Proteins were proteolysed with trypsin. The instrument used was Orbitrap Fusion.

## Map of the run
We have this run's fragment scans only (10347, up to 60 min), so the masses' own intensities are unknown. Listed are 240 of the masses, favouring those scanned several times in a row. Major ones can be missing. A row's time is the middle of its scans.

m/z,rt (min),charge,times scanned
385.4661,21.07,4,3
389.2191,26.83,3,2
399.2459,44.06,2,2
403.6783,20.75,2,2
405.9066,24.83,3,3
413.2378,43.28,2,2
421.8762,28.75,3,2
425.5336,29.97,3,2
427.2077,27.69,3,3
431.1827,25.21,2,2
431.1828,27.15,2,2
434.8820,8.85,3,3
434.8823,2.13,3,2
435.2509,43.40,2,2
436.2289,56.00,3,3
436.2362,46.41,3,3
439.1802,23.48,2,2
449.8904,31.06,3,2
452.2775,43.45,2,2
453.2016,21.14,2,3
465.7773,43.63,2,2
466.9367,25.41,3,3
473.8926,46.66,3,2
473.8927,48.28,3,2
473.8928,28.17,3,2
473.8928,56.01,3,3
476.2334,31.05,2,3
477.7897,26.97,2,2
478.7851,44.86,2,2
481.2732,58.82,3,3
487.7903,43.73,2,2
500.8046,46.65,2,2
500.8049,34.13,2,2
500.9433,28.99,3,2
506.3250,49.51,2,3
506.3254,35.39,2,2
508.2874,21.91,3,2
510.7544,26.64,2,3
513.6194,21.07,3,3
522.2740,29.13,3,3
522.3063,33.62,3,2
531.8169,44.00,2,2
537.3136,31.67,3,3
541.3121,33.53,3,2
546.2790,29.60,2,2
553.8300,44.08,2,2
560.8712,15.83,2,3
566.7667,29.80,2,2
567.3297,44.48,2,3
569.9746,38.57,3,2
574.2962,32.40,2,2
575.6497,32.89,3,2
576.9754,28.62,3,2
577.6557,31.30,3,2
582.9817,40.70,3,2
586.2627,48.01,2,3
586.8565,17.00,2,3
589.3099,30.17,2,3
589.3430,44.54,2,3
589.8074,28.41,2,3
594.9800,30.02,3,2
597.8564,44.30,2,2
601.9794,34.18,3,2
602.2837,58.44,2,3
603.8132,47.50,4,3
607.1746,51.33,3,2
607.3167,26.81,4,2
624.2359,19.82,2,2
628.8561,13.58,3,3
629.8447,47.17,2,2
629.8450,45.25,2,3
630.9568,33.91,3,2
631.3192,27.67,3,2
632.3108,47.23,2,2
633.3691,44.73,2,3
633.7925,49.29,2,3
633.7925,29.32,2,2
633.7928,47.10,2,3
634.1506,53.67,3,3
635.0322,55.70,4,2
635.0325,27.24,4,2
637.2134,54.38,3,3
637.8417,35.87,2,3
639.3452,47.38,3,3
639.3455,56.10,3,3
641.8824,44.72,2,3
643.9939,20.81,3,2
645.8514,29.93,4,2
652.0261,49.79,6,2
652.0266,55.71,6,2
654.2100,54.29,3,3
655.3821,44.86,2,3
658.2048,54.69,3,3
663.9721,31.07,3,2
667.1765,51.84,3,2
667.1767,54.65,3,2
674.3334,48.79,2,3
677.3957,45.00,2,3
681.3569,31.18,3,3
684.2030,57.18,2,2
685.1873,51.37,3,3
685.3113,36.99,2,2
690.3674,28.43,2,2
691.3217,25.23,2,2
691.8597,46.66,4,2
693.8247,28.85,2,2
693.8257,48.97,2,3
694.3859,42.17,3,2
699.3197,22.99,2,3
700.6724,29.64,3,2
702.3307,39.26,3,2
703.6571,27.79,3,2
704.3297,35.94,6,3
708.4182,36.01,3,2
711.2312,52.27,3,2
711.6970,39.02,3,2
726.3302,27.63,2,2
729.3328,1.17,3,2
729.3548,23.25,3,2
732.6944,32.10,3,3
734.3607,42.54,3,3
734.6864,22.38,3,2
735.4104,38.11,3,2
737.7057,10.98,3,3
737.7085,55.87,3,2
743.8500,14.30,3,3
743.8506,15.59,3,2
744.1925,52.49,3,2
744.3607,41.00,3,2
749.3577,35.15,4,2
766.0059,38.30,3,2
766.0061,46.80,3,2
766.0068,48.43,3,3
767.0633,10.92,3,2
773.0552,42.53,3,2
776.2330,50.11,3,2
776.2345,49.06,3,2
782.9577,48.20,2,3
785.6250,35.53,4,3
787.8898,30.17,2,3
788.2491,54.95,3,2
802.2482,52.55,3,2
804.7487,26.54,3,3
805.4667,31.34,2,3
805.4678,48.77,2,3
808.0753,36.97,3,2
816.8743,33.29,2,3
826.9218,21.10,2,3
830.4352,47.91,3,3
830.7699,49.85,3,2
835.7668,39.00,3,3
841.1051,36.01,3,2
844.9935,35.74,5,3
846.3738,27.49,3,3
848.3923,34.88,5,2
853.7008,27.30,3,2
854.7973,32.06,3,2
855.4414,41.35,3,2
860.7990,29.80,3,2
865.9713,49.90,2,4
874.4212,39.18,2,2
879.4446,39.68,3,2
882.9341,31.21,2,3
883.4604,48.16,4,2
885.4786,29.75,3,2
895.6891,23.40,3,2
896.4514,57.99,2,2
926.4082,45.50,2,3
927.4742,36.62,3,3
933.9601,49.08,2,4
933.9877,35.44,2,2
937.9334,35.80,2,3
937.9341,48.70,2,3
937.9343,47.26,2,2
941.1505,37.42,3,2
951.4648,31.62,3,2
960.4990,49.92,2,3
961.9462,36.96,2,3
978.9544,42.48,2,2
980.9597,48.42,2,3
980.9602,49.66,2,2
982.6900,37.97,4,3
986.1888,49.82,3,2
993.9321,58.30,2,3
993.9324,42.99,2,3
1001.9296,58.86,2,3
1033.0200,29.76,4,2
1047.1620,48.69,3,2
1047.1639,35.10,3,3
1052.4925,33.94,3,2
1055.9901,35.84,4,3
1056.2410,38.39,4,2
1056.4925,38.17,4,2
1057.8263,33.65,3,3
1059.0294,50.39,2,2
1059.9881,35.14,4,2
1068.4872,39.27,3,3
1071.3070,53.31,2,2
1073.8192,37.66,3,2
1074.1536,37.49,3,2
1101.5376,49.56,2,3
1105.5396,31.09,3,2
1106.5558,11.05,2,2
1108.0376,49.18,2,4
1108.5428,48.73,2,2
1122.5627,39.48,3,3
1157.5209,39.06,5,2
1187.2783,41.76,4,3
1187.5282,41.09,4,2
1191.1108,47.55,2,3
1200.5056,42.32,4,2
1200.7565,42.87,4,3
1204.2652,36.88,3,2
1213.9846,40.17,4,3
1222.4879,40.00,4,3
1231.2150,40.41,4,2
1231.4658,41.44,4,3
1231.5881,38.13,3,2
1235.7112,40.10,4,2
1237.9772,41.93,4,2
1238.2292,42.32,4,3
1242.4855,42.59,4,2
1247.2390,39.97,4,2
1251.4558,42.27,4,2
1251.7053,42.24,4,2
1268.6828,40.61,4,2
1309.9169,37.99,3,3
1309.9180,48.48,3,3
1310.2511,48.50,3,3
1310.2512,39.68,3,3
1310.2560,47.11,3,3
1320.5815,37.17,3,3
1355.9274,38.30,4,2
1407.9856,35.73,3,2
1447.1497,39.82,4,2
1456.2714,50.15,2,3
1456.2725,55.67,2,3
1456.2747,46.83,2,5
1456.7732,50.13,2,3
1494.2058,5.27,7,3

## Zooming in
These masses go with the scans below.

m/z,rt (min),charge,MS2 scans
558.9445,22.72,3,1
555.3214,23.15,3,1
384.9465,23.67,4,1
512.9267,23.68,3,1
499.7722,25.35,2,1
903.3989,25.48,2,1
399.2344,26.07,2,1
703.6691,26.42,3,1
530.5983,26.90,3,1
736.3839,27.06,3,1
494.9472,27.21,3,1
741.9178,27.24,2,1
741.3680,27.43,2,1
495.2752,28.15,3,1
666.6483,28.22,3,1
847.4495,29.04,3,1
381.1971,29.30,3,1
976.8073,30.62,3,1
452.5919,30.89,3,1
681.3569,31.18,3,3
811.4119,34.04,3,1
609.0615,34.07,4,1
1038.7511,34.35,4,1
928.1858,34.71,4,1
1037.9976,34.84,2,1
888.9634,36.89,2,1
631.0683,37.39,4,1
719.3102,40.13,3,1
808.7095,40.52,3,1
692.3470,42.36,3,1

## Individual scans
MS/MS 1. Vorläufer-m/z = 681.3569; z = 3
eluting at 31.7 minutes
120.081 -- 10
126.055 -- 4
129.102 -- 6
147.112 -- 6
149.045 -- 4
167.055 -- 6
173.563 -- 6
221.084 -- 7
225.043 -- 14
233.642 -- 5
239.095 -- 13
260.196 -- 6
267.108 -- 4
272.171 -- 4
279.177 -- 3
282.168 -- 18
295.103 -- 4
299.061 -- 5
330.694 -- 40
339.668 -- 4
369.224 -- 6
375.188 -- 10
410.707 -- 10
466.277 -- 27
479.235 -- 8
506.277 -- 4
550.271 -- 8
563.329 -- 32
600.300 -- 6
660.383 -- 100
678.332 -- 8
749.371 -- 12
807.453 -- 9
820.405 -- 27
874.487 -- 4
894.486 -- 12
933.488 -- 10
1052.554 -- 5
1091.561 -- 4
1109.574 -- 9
Fragment matches: 272.171 y2; 369.224 y3; 466.277 y4; 233.642 y4²⁺; 563.329 y5; 282.168 y5²⁺; 660.383 y6; 330.694 y6²⁺; 807.453 y7; 894.486 y8; 1052.554 y10; 1109.574 y11; 479.235 b5; 550.271 b6; 678.332 b7; 339.668 b7²⁺; 749.371 b8; 375.188 b8²⁺; 820.405 b9; 410.707 b9²⁺; 933.488 b10; 1091.561 y11-H2O; 120.081 Imm-F
Peptide call: AQHAAAQAALGGTSFPPPPPR
Certainty: 99%

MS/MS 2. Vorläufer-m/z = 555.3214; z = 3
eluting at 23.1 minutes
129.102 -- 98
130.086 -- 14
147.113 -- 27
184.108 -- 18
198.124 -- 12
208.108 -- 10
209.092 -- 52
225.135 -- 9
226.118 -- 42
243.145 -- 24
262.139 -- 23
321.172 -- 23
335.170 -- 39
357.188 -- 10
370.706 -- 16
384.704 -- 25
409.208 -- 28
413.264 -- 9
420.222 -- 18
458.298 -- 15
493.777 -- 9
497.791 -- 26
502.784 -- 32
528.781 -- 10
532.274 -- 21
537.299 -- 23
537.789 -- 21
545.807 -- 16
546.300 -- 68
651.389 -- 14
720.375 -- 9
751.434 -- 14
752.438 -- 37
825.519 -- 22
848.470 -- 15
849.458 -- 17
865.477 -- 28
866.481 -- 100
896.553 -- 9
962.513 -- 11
Fragment matches: no assignments
Peptide call: none found

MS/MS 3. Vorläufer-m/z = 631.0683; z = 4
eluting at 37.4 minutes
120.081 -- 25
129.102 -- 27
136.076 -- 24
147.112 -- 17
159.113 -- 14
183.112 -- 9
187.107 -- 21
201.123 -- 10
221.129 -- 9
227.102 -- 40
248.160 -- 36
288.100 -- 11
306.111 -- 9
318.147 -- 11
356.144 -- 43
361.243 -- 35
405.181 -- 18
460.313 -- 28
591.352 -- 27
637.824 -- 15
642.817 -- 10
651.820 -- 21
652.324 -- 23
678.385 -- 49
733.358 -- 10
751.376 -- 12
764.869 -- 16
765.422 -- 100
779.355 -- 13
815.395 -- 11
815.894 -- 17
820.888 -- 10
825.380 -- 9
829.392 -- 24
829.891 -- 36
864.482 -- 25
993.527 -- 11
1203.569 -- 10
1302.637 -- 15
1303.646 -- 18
Fragment matches: 147.112 y1; 248.160 y2; 361.243 y3; 460.313 y4; 591.352 y5; 678.385 y6; 765.422 y7; 864.482 y8; 993.527 y9; 187.107 b2; 779.355 b7; 1302.637 b11; 651.820 b11²⁺; 764.869 b13²⁺; 829.392 b14²⁺; 129.102 y1-H2O; 642.817 b11-H2O²⁺; 159.113 a2; 227.102 internal PE; 288.100 internal SSM-H2O; 306.111 internal SSM; 318.147 internal SMV; 356.144 internal PEE; 405.181 internal VSSM; 120.081 Imm-F; 136.076 Imm-Y; 652.324 b11²⁺ iso1; 829.891 b14²⁺ iso1; 1303.646 b11 iso1
Peptide call: VSYKGEDKTFFPEEVSSMVLTK
Certainty: 99%

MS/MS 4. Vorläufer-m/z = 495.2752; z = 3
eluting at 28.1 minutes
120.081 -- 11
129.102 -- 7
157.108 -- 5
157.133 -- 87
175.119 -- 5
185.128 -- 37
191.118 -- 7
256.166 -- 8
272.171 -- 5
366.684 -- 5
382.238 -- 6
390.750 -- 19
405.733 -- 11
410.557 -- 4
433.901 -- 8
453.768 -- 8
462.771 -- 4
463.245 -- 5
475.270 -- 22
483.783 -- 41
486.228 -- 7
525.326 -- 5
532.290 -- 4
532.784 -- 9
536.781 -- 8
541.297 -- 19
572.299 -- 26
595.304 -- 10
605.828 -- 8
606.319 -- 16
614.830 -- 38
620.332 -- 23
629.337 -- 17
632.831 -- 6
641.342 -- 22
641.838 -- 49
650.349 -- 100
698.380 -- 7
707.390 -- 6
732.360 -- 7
Fragment matches: 175.119 y1; 272.171 y2; 525.326 y4; 390.750 y6²⁺; 483.783 y8²⁺; 541.297 y9²⁺; 614.830 y10²⁺; 650.349 y11²⁺; 433.901 y11³⁺; 185.128 b2; 256.166 b3; 157.108 y1-H2O; 382.238 y6-NH3²⁺; 475.270 y8-NH3²⁺; 532.290 y9-H2O²⁺; 532.784 y9-NH3²⁺; 605.828 y10-H2O²⁺; 606.319 y10-NH3²⁺; 641.342 y11-H2O²⁺; 641.838 y11-NH3²⁺; 698.380 y12-NH3²⁺; 157.133 a2; 120.081 Imm-F
Peptide call: ALAFN(+0.98)GEVRPRPR
Certainty: 99%

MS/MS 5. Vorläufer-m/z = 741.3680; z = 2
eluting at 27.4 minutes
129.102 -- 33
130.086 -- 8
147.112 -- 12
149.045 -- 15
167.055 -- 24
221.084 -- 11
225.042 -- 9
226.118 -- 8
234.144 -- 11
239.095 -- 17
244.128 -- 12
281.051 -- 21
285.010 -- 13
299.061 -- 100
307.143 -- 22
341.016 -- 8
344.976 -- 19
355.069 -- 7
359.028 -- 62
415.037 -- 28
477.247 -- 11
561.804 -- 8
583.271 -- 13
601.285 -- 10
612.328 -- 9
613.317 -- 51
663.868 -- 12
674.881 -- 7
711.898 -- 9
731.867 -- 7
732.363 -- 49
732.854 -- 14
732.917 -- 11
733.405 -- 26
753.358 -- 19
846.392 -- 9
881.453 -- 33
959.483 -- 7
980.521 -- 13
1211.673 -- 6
Fragment matches: 147.112 y1; 307.143 y2; 477.247 y4; 753.358 y6; 881.453 y7; 980.521 y8; 612.328 y10²⁺; 601.285 b5; 129.102 y1-H2O; 130.086 y1-NH3; 583.271 b5-H2O; 732.363 precursor-H2O²⁺; 732.854 precursor-NH3²⁺
Peptide call: EEDKVKFEGLC(+57.02)K
Certainty: 99%

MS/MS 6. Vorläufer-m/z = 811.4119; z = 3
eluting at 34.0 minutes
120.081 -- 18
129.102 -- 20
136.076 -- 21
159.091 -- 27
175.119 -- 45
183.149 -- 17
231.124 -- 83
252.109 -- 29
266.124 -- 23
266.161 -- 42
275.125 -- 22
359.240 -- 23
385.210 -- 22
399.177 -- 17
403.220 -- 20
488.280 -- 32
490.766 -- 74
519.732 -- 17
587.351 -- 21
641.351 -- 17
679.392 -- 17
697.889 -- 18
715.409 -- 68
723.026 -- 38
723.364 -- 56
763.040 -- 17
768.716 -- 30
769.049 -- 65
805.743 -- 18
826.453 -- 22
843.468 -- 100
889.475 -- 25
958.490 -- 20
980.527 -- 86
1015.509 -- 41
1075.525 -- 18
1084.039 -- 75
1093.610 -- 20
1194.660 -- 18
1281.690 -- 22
Fragment matches: 175.119 y1; 359.240 y3; 488.280 y4; 587.351 y5; 715.409 y6; 843.468 y7; 980.527 y8; 490.766 y8²⁺; 1093.610 y9; 1194.660 y10; 1281.690 y11; 641.351 y11²⁺; 697.889 y12²⁺; 958.490 y16²⁺; 1015.509 y17²⁺; 1084.039 y18²⁺; 723.026 y18³⁺; 768.716 y19³⁺; 266.161 b2; 403.220 b3; 519.732 b8²⁺; 1075.525 y18-NH3²⁺; 385.210 b3-H2O; 805.743 precursor-NH3³⁺; 252.109 internal HN; 266.124 internal HQ; 275.125 internal HH; 399.177 internal HNF; 120.081 Imm-F; 723.364 y18³⁺ iso1; 769.049 y19³⁺ iso1
Peptide call: KHHNFMQDLSTLHQQVEAIR
Certainty: 99%

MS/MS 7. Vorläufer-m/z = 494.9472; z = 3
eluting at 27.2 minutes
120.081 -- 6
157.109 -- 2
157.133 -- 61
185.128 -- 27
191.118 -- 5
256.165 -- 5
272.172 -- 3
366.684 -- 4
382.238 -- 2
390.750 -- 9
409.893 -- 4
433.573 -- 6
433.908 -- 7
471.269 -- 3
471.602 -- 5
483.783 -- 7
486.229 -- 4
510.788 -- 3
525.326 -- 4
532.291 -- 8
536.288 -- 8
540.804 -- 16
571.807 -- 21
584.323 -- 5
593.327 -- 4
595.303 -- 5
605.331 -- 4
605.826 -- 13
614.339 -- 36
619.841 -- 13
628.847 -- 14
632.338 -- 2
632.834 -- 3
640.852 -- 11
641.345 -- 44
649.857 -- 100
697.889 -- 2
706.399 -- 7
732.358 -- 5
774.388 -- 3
Against scan 4, the neutral mass is about 0.98 Da lighter. Shared peaks include that scan's b2, b3, y2, y4, y6²⁺ and y8²⁺. Shifted by that mass, divided by the ion's charge: that scan's y9²⁺ to 540.804, y10²⁺ to 614.339, y11²⁺ to 649.857, y11³⁺ to 433.573.
Fragment matches: 272.172 y2; 525.326 y4; 390.750 y6²⁺; 483.783 y8²⁺; 540.804 y9²⁺; 614.339 y10²⁺; 409.893 y10³⁺; 649.857 y11²⁺; 433.573 y11³⁺; 706.399 y12²⁺; 471.269 y12³⁺; 185.128 b2; 256.165 b3; 157.109 y1-H2O; 382.238 y6-NH3²⁺; 532.291 y9-NH3²⁺; 605.331 y10-H2O²⁺; 605.826 y10-NH3²⁺; 640.852 y11-H2O²⁺; 641.345 y11-NH3²⁺; 697.889 y12-NH3²⁺; 157.133 a2; 120.081 Imm-F; 433.908 y11³⁺ iso1; 471.602 y12³⁺ iso1
Peptide call: ALAFNGEVRPRPR
Certainty: 99%

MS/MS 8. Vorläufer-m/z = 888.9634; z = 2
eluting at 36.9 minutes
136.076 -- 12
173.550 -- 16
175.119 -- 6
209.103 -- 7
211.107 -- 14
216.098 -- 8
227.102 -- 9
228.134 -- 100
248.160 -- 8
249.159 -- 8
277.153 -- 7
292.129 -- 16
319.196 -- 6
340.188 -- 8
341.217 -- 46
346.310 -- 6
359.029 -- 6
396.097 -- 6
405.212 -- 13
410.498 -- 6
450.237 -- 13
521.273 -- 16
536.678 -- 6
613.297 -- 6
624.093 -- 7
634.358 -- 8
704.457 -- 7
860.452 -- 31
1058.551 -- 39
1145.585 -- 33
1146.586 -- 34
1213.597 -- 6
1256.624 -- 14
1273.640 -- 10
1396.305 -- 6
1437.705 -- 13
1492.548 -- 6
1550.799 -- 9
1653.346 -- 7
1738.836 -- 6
Fragment matches: 248.160 y2; 319.196 y3; 450.237 y4; 521.273 y5; 634.358 y6; 860.452 y8; 1058.551 y10; 1145.585 y11; 1273.640 y12; 228.134 b2; 341.217 b3; 1256.624 y12-NH3; 211.107 b2-NH3; 216.098 internal QS; 227.102 internal PE; 249.159 internal LY-CO; 277.153 internal LY; 292.129 internal YQ; 340.188 internal PEL; 405.212 internal QLY; 613.297 internal PELAMA; 136.076 Imm-Y; 1146.586 y11 iso1
Peptide call: VQLYQSPTPELAMATK
Certainty: 99%

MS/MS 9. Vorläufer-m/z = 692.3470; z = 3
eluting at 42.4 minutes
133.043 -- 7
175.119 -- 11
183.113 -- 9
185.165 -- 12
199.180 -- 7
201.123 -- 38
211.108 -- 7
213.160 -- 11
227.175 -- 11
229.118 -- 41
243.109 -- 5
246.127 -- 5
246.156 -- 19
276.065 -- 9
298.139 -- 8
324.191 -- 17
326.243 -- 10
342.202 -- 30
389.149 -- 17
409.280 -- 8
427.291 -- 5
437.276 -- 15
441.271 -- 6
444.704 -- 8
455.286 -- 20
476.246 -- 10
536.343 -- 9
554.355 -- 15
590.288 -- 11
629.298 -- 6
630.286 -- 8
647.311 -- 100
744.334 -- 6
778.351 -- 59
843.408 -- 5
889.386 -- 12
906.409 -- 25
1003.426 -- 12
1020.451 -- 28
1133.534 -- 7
Fragment matches: 175.119 y1; 246.156 y2; 476.246 y4; 590.288 y5; 647.311 y6; 778.351 y7; 906.409 y8; 1020.451 y9; 1133.534 y10; 229.118 b2; 342.202 b3; 455.286 b4; 554.355 b5; 629.298 y6-H2O; 630.286 y6-NH3; 889.386 y8-NH3; 444.704 y8-H2O²⁺; 1003.426 y9-NH3; 211.108 b2-H2O; 324.191 b3-H2O; 437.276 b4-H2O; 536.343 b5-H2O; 201.123 a2; 427.291 a4; 185.165 internal VL-CO; 199.180 internal LL-CO; 213.160 internal VL; 227.175 internal LL; 243.109 internal NQ; 276.065 internal DC(+57.02); 326.243 internal VLL; 389.149 internal LDC(+57.02); 441.271 internal LVLD; 133.043 Imm-C(cam)
Peptide call: EVLLVLDC(+57.02)LNQMGNTEAR
Certainty: 99%

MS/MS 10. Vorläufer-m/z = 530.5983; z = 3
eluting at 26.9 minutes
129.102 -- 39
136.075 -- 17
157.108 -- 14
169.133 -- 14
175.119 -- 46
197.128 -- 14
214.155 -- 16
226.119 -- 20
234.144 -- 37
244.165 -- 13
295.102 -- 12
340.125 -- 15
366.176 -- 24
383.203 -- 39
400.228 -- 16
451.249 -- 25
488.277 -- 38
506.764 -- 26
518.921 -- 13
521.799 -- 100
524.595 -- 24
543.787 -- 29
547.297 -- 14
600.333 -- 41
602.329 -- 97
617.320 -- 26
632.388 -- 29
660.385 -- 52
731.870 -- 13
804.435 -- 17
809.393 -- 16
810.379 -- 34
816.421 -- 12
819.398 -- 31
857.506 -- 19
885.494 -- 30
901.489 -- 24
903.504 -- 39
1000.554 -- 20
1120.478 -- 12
Fragment matches: 244.165 y2; 602.329 y6; 901.489 y9; 451.249 y9²⁺; 543.787 y11²⁺; 617.320 y12²⁺; 129.102 y1-H2O; 506.764 y10-NH3²⁺; 340.125 b4-NH3; 524.595 precursor-H2O³⁺
Peptide call: QGGNFGQGNKPFGGPK
Certainty: 90%

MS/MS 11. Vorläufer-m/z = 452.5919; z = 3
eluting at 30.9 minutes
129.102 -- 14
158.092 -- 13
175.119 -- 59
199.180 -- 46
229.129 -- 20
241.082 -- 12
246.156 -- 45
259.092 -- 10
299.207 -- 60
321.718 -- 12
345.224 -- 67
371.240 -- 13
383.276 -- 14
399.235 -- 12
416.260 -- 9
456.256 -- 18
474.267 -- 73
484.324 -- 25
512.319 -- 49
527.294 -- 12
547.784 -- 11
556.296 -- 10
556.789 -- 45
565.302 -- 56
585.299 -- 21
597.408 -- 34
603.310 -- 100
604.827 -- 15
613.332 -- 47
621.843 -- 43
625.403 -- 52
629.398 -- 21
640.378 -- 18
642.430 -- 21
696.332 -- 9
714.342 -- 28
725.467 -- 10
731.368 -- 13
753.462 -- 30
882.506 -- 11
Fragment matches: 175.119 y1; 246.156 y2; 345.224 y3; 474.267 y4; 603.310 y5; 731.368 y6; 565.302 y9²⁺; 621.843 y10²⁺; 383.276 b3; 512.319 b4; 625.403 b5; 753.462 b6; 882.506 b7; 158.092 y1-NH3; 229.129 y2-NH3; 456.256 y4-H2O; 585.299 y5-H2O; 714.342 y6-NH3; 556.296 y9-H2O²⁺; 556.789 y9-NH3²⁺; 613.332 y10-NH3²⁺; 199.180 a2; 484.324 a4; 597.408 a5; 725.467 a6; 241.082 internal EE-H2O; 259.092 internal EE; 399.235 internal IRE; 527.294 internal RELQ
Peptide call: LIRELQEEVAR
Certainty: 99%

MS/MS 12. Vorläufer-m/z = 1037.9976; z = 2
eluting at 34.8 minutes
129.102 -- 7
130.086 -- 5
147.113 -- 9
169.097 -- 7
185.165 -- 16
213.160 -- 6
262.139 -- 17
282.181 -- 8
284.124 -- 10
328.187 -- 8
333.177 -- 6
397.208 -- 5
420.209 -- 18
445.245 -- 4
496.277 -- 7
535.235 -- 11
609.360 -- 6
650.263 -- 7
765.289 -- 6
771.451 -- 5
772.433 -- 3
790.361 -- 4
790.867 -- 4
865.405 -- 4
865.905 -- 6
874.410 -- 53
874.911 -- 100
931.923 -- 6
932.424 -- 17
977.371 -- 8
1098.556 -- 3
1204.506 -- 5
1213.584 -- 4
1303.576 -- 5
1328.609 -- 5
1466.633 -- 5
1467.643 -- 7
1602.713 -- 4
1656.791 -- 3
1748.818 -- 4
Fragment matches: 147.113 y1; 262.139 y2; 333.177 y3; 420.209 y4; 535.235 y5; 650.263 y6; 765.289 y7; 977.371 y9; 1204.506 y11; 1303.576 y12; 1466.633 y13; 790.361 y14²⁺; 874.410 y16²⁺; 931.923 y17²⁺; 213.160 b2; 328.187 b3; 496.277 b5; 609.360 b6; 129.102 y1-H2O; 130.086 y1-NH3; 865.405 y16-H2O²⁺; 185.165 a2; 169.097 internal PA; 282.181 internal PAL; 284.124 internal DPA; 397.208 internal IDPA; 445.245 internal PALY; 790.867 y14²⁺ iso1; 865.905 y16-H2O²⁺ iso1; 874.911 y16²⁺ iso1; 1467.643 y13 iso1
Peptide call: VIDPALYVARPDDDDSADK
Certainty: 99%

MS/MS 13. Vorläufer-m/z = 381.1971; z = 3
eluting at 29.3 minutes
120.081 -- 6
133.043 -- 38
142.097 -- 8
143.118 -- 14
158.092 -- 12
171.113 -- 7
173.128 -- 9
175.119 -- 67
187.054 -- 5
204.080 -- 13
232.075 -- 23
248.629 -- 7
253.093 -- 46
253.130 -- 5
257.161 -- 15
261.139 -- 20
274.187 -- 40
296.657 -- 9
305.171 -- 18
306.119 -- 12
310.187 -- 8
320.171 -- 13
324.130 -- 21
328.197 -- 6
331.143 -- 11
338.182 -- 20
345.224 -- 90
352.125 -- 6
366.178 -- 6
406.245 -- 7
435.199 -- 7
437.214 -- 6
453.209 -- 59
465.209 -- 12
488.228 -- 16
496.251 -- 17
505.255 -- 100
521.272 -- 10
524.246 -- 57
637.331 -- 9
Fragment matches: 175.119 y1; 274.187 y2; 345.224 y3; 505.255 y4; 253.130 y4²⁺; 338.182 b3; 453.209 b4; 524.246 b5; 637.331 b6; 158.092 y1-NH3; 257.161 y2-NH3; 328.197 y3-NH3; 488.228 y4-NH3; 320.171 b3-H2O; 435.199 b4-H2O; 173.128 a2; 310.187 a3; 496.251 a5; 143.118 internal AV-CO; 171.113 internal AV; 204.080 internal C(+57.02)A-CO; 232.075 internal C(+57.02)A; 253.093 internal HD; 324.130 internal HDA; 331.143 internal C(+57.02)AV; 366.178 internal LHD; 437.214 internal LHDA; 133.043 Imm-C(cam)
Peptide call: SLHDALC(+57.02)AVR
Certainty: 99%

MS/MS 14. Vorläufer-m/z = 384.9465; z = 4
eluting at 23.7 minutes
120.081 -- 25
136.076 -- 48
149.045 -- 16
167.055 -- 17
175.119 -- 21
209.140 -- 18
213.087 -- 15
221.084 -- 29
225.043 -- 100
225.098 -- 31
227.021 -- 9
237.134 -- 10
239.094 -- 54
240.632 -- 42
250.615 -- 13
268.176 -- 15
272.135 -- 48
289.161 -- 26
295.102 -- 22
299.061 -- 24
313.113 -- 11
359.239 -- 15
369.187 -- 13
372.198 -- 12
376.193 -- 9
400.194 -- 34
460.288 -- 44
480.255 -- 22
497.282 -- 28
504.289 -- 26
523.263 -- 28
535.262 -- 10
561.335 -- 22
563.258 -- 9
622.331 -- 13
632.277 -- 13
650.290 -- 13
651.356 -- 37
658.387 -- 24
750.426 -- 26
Fragment matches: 504.289 y4; 651.356 y5; 750.426 y6; 272.135 b2; 400.194 b3; 563.258 b4; 650.290 b5; 632.277 b5-H2O; 372.198 a3; 535.262 a4; 120.081 Imm-F; 136.076 Imm-Y
Peptide call: RDQYSHVFSNRK
Certainty: 99%
Apparently also in the isolation window: KRPDPTTAIR [z=3] - 175.119 y1; 359.239 y3; 460.288 y4; 497.282 b4; 561.335 y5; 658.387 y6

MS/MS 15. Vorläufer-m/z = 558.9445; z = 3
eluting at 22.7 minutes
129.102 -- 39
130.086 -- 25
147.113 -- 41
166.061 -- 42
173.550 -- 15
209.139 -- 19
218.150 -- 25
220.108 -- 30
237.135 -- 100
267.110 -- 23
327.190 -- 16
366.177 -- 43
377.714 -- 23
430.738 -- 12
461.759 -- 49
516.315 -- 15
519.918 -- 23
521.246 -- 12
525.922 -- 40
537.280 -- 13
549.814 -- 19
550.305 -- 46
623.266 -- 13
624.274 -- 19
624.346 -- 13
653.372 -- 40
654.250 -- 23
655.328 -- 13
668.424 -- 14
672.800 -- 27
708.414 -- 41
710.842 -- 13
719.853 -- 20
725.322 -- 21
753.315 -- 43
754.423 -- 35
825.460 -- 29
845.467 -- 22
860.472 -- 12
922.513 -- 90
Fragment matches: 147.113 y1; 218.150 y2; 516.315 y5; 653.372 y6; 327.190 y6²⁺; 754.423 y7; 377.714 y7²⁺; 825.460 y8; 922.513 y9; 461.759 y9²⁺; 655.328 y13²⁺; 719.853 y14²⁺; 525.922 y15³⁺; 237.135 b2; 366.177 b3; 624.274 b6; 753.315 b7; 672.800 b13²⁺; 129.102 y1-H2O; 130.086 y1-NH3; 710.842 y14-H2O²⁺; 209.139 a2; 725.322 a7; 267.110 internal HE; 521.246 internal PATHN
Peptide call: VHEGSNEPATHNALAK
Certainty: 99%

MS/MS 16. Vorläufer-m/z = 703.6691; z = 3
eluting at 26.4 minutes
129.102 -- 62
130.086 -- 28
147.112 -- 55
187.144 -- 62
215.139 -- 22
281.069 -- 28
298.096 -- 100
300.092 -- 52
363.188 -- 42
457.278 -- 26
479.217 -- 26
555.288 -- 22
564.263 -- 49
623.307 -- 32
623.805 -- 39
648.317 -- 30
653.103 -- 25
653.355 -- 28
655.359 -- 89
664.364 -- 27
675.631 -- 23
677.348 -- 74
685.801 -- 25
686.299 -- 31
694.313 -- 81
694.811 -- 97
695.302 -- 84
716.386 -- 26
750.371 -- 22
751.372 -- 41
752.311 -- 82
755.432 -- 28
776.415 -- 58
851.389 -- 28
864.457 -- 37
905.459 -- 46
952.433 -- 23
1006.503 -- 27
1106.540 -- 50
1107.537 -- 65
Fragment matches: 147.112 y1; 564.263 y5; 677.348 y6; 776.415 y7; 905.459 y8; 1006.503 y9; 215.139 b2; 457.278 b4; 129.102 y1-H2O; 130.086 y1-NH3; 187.144 a2
Peptide call: TLKNQSNDDSTEVLNTDSK
Certainty: 90%

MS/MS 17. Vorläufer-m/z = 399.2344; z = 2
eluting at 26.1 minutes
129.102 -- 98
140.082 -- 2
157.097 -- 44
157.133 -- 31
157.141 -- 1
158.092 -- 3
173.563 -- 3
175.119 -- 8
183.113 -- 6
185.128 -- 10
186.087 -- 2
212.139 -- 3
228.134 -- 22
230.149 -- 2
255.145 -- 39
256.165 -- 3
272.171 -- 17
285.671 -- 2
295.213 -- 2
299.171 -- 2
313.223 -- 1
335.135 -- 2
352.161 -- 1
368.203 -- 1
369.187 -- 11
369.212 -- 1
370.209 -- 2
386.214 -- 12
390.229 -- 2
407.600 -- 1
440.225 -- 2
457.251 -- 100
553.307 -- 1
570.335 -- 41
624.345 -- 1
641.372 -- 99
Fragment matches: 175.119 y1; 272.171 y2; 386.214 y3; 457.251 y4; 570.335 y5; 285.671 y5²⁺; 641.372 y6; 157.097 b2; 228.134 b3; 158.092 y1-NH3; 255.145 y2-NH3; 368.203 y3-H2O; 369.187 y3-NH3; 440.225 y4-NH3; 553.307 y5-NH3; 624.345 y6-NH3; 129.102 a2; 390.229 precursor-H2O²⁺; 157.133 internal AI-CO; 185.128 internal AI; 186.087 internal AN; 256.165 internal AIA; 299.171 internal IAN; 370.209 internal AIAN
Peptide call: GVAIANPR
Certainty: 99%

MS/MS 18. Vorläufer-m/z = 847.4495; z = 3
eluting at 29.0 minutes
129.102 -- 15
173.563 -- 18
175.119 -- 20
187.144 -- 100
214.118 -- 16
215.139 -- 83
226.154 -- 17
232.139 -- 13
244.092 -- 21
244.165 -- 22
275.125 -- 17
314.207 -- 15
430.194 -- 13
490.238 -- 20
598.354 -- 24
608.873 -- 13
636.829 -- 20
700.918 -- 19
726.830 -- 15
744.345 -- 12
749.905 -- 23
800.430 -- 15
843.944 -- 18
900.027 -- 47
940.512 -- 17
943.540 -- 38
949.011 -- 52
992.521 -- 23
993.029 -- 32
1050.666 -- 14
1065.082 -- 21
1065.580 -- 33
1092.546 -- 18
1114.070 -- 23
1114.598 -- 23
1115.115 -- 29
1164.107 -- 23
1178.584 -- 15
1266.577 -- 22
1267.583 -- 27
Fragment matches: 244.165 y2; 598.354 y5; 1050.666 y9; 749.905 y13²⁺; 800.430 y14²⁺; 843.944 y15²⁺; 949.011 y17²⁺; 992.521 y18²⁺; 1114.070 y20²⁺; 215.139 b2; 314.207 b3; 129.102 y1-H2O; 226.154 y2-H2O; 608.873 y11-H3PO4²⁺; 700.918 y13-H3PO4²⁺; 900.027 y17-H3PO4²⁺; 943.540 y18-H3PO4²⁺; 1065.082 y20-H3PO4²⁺; 187.144 a2; 214.118 internal VN; 244.092 internal NE; 430.194 internal VNES; 993.029 y18²⁺ iso1; 1065.580 y20-H3PO4²⁺ iso1
Peptide call: TLVNESPLSTPSPS(+79.97)PVKKPEKPK
Certainty: 90%
Other possibilities: TLVNESPLSTPS(+79.97)PSPVKKPEKPK, 5%

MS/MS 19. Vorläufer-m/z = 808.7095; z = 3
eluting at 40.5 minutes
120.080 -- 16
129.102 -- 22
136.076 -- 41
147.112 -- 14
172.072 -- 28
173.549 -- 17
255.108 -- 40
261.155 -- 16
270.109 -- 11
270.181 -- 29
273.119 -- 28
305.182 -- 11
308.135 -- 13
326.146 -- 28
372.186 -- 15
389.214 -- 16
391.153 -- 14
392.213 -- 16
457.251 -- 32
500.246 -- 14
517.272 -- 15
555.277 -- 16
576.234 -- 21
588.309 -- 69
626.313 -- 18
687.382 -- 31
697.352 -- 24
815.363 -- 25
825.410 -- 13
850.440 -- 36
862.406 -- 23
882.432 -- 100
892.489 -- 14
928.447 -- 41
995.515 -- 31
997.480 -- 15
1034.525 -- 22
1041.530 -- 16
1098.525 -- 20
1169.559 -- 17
Fragment matches: 147.112 y1; 261.155 y2; 389.214 y3; 517.272 y4; 588.309 y5; 687.382 y6; 850.440 y7; 997.480 y8; 1098.525 y9; 1169.559 y10; 172.072 b2; 273.119 b3; 129.102 y1-H2O; 372.186 y3-NH3; 500.246 y4-NH3; 1034.525 y9-CH4SO; 255.108 b3-H2O; 326.146 b4-H2O; 136.076 Imm-Y
Peptide call: GNTAYDTALYNAATM(+15.99)YVAQQNK
Certainty: 99%

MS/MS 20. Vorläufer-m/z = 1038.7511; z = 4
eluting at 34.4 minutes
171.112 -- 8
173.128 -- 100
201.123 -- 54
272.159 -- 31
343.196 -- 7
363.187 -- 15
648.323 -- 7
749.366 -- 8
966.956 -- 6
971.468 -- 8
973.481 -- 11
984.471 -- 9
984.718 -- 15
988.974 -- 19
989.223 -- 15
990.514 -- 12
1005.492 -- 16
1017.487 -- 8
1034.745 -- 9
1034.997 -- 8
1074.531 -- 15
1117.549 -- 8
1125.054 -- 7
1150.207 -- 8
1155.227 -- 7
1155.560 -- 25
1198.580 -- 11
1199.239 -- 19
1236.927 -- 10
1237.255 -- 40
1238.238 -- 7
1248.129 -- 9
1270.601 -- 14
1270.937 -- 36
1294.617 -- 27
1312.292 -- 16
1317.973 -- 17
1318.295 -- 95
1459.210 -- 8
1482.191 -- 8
Fragment matches: 363.187 y3; 648.323 y6; 749.366 y7; 990.514 y9; 1017.487 y17²⁺; 1155.227 y30³⁺; 1236.927 y32³⁺; 1270.601 y33³⁺; 1317.973 y35³⁺; 201.123 b2; 272.159 b3; 343.196 b4; 973.481 y9-NH3; 173.128 a2; 1155.560 y30³⁺ iso1; 1237.255 y32³⁺ iso1; 1270.937 y33³⁺ iso1
Peptide call: TVAATNMNETSSRSHAVFTIVFTQRC(+57.02)HDQLTGLDSEK
Certainty: 90%

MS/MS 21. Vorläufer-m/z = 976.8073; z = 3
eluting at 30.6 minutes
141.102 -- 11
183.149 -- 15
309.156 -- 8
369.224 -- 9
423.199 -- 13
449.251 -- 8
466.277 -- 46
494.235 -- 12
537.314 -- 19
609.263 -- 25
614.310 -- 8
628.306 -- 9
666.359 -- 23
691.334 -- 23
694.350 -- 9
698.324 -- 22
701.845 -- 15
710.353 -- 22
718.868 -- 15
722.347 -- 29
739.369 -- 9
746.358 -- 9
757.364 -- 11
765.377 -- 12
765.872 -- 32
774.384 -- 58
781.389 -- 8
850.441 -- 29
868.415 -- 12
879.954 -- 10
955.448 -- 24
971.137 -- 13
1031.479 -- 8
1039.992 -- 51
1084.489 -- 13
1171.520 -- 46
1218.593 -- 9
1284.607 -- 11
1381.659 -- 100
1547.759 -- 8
Fragment matches: 369.224 y3; 466.277 y4; 537.314 y5; 666.359 y6; 781.389 y7; 868.415 y8; 955.448 y9; 1084.489 y10; 1171.520 y11; 1284.607 y12; 1381.659 y13; 691.334 y13²⁺; 1039.992 y19²⁺; 494.235 b5; 609.263 b6; 722.347 b7; 850.441 b8; 710.353 b13²⁺; 1547.759 b14; 774.384 b14²⁺; 449.251 y4-NH3; 746.358 y14-H2O²⁺; 1031.479 y19-NH3²⁺; 628.306 b12-NH3²⁺; 701.845 b13-NH3²⁺; 765.377 b14-H2O²⁺; 765.872 b14-NH3²⁺; 141.102 a2; 694.350 a7; 971.137 precursor-NH3³⁺; 309.156 internal PPN; 423.199 internal PTSH; 698.324 internal PPNNFQ
Peptide call: APTSHDLKPPNNFQPISESSDEAPPPR
Certainty: 99%

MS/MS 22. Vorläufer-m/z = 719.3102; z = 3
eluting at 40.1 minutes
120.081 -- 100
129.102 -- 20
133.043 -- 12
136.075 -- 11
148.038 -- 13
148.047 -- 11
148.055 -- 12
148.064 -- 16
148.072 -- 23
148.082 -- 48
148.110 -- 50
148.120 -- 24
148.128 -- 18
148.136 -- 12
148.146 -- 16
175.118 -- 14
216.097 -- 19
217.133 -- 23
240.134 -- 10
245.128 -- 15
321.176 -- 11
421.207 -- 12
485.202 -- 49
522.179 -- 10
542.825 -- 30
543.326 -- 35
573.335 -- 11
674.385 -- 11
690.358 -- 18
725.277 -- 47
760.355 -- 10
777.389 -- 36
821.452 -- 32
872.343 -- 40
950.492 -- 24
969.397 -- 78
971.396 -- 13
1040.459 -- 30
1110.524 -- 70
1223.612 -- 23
Fragment matches: 321.176 y3; 725.277 y6; 872.343 y7; 969.397 y8; 485.202 y8²⁺; 421.207 b3; 1040.459 b8; 129.102 y1-H2O; 240.134 b2-H2O; 760.355 b6-H2O; 120.081 Imm-F; 133.043 Imm-C(cam); 136.075 Imm-Y
Peptide call: EKYIEDFDFPFC(+57.02)DESSK
Certainty: 90%
Apparently also in the isolation window: NTLC(+57.02)EFTGDILR [z=2] - 175.118 y1; 216.097 b2; 573.335 y5; 674.385 y6; 821.452 y7; 950.492 y8; 1110.524 y9; 1223.612 y10

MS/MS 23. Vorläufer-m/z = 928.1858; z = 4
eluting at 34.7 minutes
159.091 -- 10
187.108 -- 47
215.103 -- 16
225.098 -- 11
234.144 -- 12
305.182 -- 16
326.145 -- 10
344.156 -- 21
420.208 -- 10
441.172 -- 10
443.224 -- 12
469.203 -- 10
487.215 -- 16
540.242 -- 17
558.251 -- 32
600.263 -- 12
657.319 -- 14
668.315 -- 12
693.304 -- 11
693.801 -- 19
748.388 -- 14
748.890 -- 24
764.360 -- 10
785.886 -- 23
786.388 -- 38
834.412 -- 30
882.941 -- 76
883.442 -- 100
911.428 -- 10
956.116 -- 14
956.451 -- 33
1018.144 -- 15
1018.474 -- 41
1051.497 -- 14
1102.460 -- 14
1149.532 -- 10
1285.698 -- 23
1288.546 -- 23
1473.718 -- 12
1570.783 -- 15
Fragment matches: 234.144 y2; 305.182 y3; 420.208 y4; 764.360 y7; 911.428 y8; 1149.532 y10; 1473.718 y13; 785.886 y14²⁺; 834.412 y15²⁺; 882.941 y16²⁺; 956.116 y27³⁺; 1018.144 y28³⁺; 215.103 b2; 487.215 b6; 558.251 b7; 657.319 b8; 469.203 b6-H2O; 540.242 b7-H2O; 187.108 a2; 159.091 Imm-W; 786.388 y14²⁺ iso1; 883.442 y16²⁺ iso1; 956.451 y27³⁺ iso1; 1018.474 y28³⁺ iso1
Peptide call: DVSGGAAVWGAAGDNHHNVEPPPPQVTHFNMVDASK with an M+1 precursor
Certainty: 85%

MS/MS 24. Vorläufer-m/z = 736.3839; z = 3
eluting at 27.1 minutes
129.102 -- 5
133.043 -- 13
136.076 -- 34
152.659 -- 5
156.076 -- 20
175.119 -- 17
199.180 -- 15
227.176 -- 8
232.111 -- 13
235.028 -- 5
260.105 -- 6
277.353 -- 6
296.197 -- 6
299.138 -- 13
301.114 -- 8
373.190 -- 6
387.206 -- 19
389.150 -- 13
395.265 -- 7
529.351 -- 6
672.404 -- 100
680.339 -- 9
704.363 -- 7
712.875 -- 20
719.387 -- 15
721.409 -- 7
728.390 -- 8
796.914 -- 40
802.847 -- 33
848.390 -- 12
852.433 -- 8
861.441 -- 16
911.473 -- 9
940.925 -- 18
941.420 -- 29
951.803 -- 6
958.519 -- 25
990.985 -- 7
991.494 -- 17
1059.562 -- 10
Fragment matches: 156.076 y1; 680.339 y6; 712.875 y12²⁺; 796.914 y14²⁺; 861.441 y15²⁺; 990.985 y17²⁺; 227.176 b2; 387.206 b3; 704.363 y12-NH3²⁺; 852.433 y15-H2O²⁺; 199.180 a2; 373.190 internal LC(+57.02)V; 389.150 internal C(+57.02)VE; 133.043 Imm-C(cam); 991.494 y17²⁺ iso1
Peptide call: LLC(+57.02)VEPAPPRHEKPQAEVH
Certainty: 90%

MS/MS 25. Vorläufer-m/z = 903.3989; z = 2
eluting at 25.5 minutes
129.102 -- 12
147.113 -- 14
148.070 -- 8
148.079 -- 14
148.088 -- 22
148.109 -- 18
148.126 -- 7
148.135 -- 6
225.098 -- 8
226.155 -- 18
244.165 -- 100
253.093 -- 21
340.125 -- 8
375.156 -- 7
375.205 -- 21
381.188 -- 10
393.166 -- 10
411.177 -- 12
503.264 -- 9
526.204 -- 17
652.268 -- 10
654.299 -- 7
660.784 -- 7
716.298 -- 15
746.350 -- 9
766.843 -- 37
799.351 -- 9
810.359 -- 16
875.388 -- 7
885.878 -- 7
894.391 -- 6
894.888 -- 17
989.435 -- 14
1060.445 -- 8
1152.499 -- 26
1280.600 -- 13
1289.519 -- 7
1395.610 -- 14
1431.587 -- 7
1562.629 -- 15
Fragment matches: 147.113 y1; 244.165 y2; 375.205 y3; 503.264 y4; 746.350 y6; 875.388 y7; 989.435 y8; 1152.499 y9; 1280.600 y10; 1395.610 y11; 766.843 y12²⁺; 810.359 y13²⁺; 411.177 b3; 526.204 b4; 654.299 b5; 1060.445 b8; 652.268 b10²⁺; 1431.587 b11; 716.298 b11²⁺; 1562.629 b12; 129.102 y1-H2O; 226.155 y2-H2O; 393.166 b3-H2O; 799.351 b6-H2O; 894.391 precursor-H2O²⁺; 894.888 precursor-NH3²⁺; 225.098 internal SH; 253.093 internal HD; 340.125 internal SHD; 381.188 internal HDK
Peptide call: WSHDKYNENEQMPK
Certainty: 99%

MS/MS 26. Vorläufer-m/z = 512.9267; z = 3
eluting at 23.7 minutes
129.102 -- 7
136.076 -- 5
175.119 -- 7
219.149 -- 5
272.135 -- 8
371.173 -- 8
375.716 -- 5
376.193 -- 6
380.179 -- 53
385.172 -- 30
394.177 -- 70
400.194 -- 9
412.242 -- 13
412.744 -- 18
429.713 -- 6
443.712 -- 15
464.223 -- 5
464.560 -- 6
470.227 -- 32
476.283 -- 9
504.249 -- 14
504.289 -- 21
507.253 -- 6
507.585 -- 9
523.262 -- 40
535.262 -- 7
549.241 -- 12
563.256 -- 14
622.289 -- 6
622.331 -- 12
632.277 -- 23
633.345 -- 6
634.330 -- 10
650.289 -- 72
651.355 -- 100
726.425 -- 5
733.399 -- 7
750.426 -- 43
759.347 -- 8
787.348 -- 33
Same neutral mass as scan 14, at another charge and at about the same time. Recurring here: scan 14's b2, b3, b4, b5, y4, y5 and y6.
Fragment matches: 504.289 y4; 651.355 y5; 750.426 y6; 375.716 y6²⁺; 272.135 b2; 400.194 b3; 563.256 b4; 650.289 b5; 787.348 b6; 394.177 b6²⁺; 443.712 b7²⁺; 129.102 y1-H2O; 633.345 y5-H2O; 634.330 y5-NH3; 733.399 y6-NH3; 632.277 b5-H2O; 385.172 b6-H2O²⁺; 535.262 a4; 759.347 a6; 507.253 precursor-NH3³⁺; 136.076 Imm-Y; 507.585 precursor-NH3³⁺ iso1
Peptide call: RDQYSHVFSNRK
Certainty: 99%

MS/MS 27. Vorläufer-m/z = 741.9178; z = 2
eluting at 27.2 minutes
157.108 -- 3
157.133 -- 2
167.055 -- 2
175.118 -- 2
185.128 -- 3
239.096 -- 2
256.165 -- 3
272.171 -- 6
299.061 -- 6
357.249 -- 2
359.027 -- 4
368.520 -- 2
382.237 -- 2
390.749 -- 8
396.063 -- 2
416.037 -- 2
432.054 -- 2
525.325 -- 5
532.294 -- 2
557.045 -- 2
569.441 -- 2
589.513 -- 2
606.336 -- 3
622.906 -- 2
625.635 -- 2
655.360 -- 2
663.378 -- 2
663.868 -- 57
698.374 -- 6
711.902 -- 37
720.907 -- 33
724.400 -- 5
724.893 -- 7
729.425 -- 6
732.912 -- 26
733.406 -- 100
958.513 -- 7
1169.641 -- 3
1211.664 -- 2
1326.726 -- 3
Same neutral mass as scan 7, in a different charge state and at about the same time. Shared peaks include scan 7's b2, b3, y2, y4 and y6²⁺.
Fragment matches: 175.118 y1; 272.171 y2; 525.325 y4; 390.749 y6²⁺; 185.128 b2; 256.165 b3; 958.513 b9; 1211.664 b11; 606.336 b11²⁺; 157.108 y1-H2O; 382.237 y6-NH3²⁺; 532.294 y9-NH3²⁺; 157.133 a2; 732.912 precursor-H2O²⁺; 733.406 precursor-NH3²⁺
Peptide call: ALAFNGEVRPRPR
Certainty: 99%

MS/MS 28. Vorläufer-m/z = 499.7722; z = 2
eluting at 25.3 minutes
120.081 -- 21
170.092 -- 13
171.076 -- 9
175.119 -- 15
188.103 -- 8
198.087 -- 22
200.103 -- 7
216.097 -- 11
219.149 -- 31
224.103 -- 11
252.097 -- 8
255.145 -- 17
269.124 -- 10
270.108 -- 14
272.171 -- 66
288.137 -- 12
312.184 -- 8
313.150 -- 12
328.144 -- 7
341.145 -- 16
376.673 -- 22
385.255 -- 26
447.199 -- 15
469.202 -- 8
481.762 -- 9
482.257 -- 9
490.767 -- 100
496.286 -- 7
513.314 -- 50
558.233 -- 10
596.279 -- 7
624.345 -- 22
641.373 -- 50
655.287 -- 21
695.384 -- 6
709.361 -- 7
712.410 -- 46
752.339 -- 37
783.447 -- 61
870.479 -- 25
Fragment matches: 175.119 y1; 272.171 y2; 385.255 y3; 513.314 y4; 641.373 y5; 712.410 y6; 783.447 y7; 870.479 y8; 216.097 b2; 255.145 y2-NH3; 496.286 y4-NH3; 624.345 y5-NH3; 695.384 y6-NH3; 198.087 b2-H2O; 269.124 b3-H2O; 270.108 b3-NH3; 341.145 b4-NH3; 469.202 b5-NH3; 596.279 b6-H2O; 709.361 b7-H2O; 188.103 a2; 490.767 precursor-H2O²⁺; 200.103 internal AQ
Peptide call: QSAAQQLPR
Certainty: 99%

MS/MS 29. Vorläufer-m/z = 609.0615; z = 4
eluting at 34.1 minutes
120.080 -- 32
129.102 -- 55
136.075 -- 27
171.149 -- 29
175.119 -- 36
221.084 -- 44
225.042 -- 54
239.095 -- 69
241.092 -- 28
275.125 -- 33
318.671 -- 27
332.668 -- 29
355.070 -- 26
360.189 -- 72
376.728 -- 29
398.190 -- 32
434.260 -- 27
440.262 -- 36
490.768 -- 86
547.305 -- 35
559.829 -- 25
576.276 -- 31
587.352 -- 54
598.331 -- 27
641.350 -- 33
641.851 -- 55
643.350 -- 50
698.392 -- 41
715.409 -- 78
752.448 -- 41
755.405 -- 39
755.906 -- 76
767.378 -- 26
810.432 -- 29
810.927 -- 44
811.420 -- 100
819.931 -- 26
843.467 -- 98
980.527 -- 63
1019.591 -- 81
Fragment matches: 175.119 y1; 587.352 y5; 715.409 y6; 843.467 y7; 980.527 y8; 490.768 y8²⁺; 547.305 y9²⁺; 641.350 y11²⁺; 755.405 y13²⁺; 332.668 b5²⁺; 398.190 b6²⁺; 576.276 b9²⁺; 810.432 y14-H2O²⁺; 810.927 y14-NH3²⁺; 275.125 internal HH; 120.080 Imm-F; 641.851 y11²⁺ iso1; 755.906 y13²⁺ iso1
Peptide call: KHHNFMQDLSTLHQQVEAIR with an M+1 precursor
Certainty: 99%

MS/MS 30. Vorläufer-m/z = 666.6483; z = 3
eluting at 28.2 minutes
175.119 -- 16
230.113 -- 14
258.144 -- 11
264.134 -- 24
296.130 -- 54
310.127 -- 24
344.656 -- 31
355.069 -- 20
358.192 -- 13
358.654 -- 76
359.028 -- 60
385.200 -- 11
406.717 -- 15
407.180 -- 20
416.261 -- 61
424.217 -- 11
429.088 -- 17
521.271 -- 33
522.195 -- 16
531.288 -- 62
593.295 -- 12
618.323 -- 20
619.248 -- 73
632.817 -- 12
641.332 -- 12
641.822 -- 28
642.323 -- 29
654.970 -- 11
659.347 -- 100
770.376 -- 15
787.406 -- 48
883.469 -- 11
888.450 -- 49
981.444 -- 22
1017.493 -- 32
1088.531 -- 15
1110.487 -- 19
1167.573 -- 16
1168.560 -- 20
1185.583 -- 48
Fragment matches: 175.119 y1; 416.261 y4; 531.288 y5; 659.347 y6; 787.406 y7; 888.450 y8; 1017.493 y9; 1088.531 y10; 1185.583 y11; 593.295 y11²⁺; 641.822 y12²⁺; 258.144 b2; 522.195 b4; 619.248 b5; 310.127 b5²⁺; 358.654 b6²⁺; 407.180 b7²⁺; 981.444 b9; 1110.487 b10; 641.332 y6-H2O; 642.323 y6-NH3; 770.376 y7-NH3; 385.200 y7-H2O²⁺; 1167.573 y11-H2O; 1168.560 y11-NH3; 632.817 y12-H2O²⁺; 424.217 b4-H3PO4; 521.271 b5-H3PO4; 618.323 b6-H3PO4; 358.192 b7-H3PO4²⁺; 406.717 b8-H3PO4²⁺; 883.469 b9-H3PO4; 230.113 internal TQ
Peptide call: KES(+79.97)PPPPPAETQQDGALR
Certainty: 90%

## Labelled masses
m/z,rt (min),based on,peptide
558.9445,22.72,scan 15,VHEGSNEPATHNALAK
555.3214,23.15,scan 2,no label
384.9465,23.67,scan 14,RDQYSHVFSNRK
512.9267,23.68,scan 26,RDQYSHVFSNRK
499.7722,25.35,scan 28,QSAAQQLPR
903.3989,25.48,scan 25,WSHDKYNENEQMPK
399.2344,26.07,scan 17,GVAIANPR
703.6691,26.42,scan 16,TLKNQSNDDSTEVLNTDSK
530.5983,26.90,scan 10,QGGNFGQGNKPFGGPK
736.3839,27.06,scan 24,LLC(+57.02)VEPAPPRHEKPQAEVH
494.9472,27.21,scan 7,ALAFNGEVRPRPR
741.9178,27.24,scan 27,ALAFNGEVRPRPR
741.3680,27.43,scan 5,EEDKVKFEGLC(+57.02)K
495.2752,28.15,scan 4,ALAFN(+0.98)GEVRPRPR
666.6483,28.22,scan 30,KES(+79.97)PPPPPAETQQDGALR
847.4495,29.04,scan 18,TLVNESPLSTPSPS(+79.97)PVKKPEKPK (site uncertain)
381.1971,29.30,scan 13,SLHDALC(+57.02)AVR
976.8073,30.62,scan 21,APTSHDLKPPNNFQPISESSDEAPPPR
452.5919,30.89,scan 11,LIRELQEEVAR
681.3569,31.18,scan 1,AQHAAAQAALGGTSFPPPPPR
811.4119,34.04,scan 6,KHHNFMQDLSTLHQQVEAIR
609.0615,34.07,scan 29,KHHNFMQDLSTLHQQVEAIR with an M+1 precursor
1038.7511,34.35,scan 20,TVAATNMNETSSRSHAVFTIVFTQRC(+57.02)HDQLTGLDSEK
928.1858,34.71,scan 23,DVSGGAAVWGAAGDNHHNVEPPPPQVTHFNMVDASK with an M+1 precursor
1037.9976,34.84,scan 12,VIDPALYVARPDDDDSADK
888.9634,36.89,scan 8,VQLYQSPTPELAMATK
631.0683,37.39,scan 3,VSYKGEDKTFFPEEVSSMVLTK
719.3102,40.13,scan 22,EKYIEDFDFPFC(+57.02)DESSK
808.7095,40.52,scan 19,GNTAYDTALYNAATM(+15.99)YVAQQNK
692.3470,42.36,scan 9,EVLLVLDC(+57.02)LNQMGNTEAR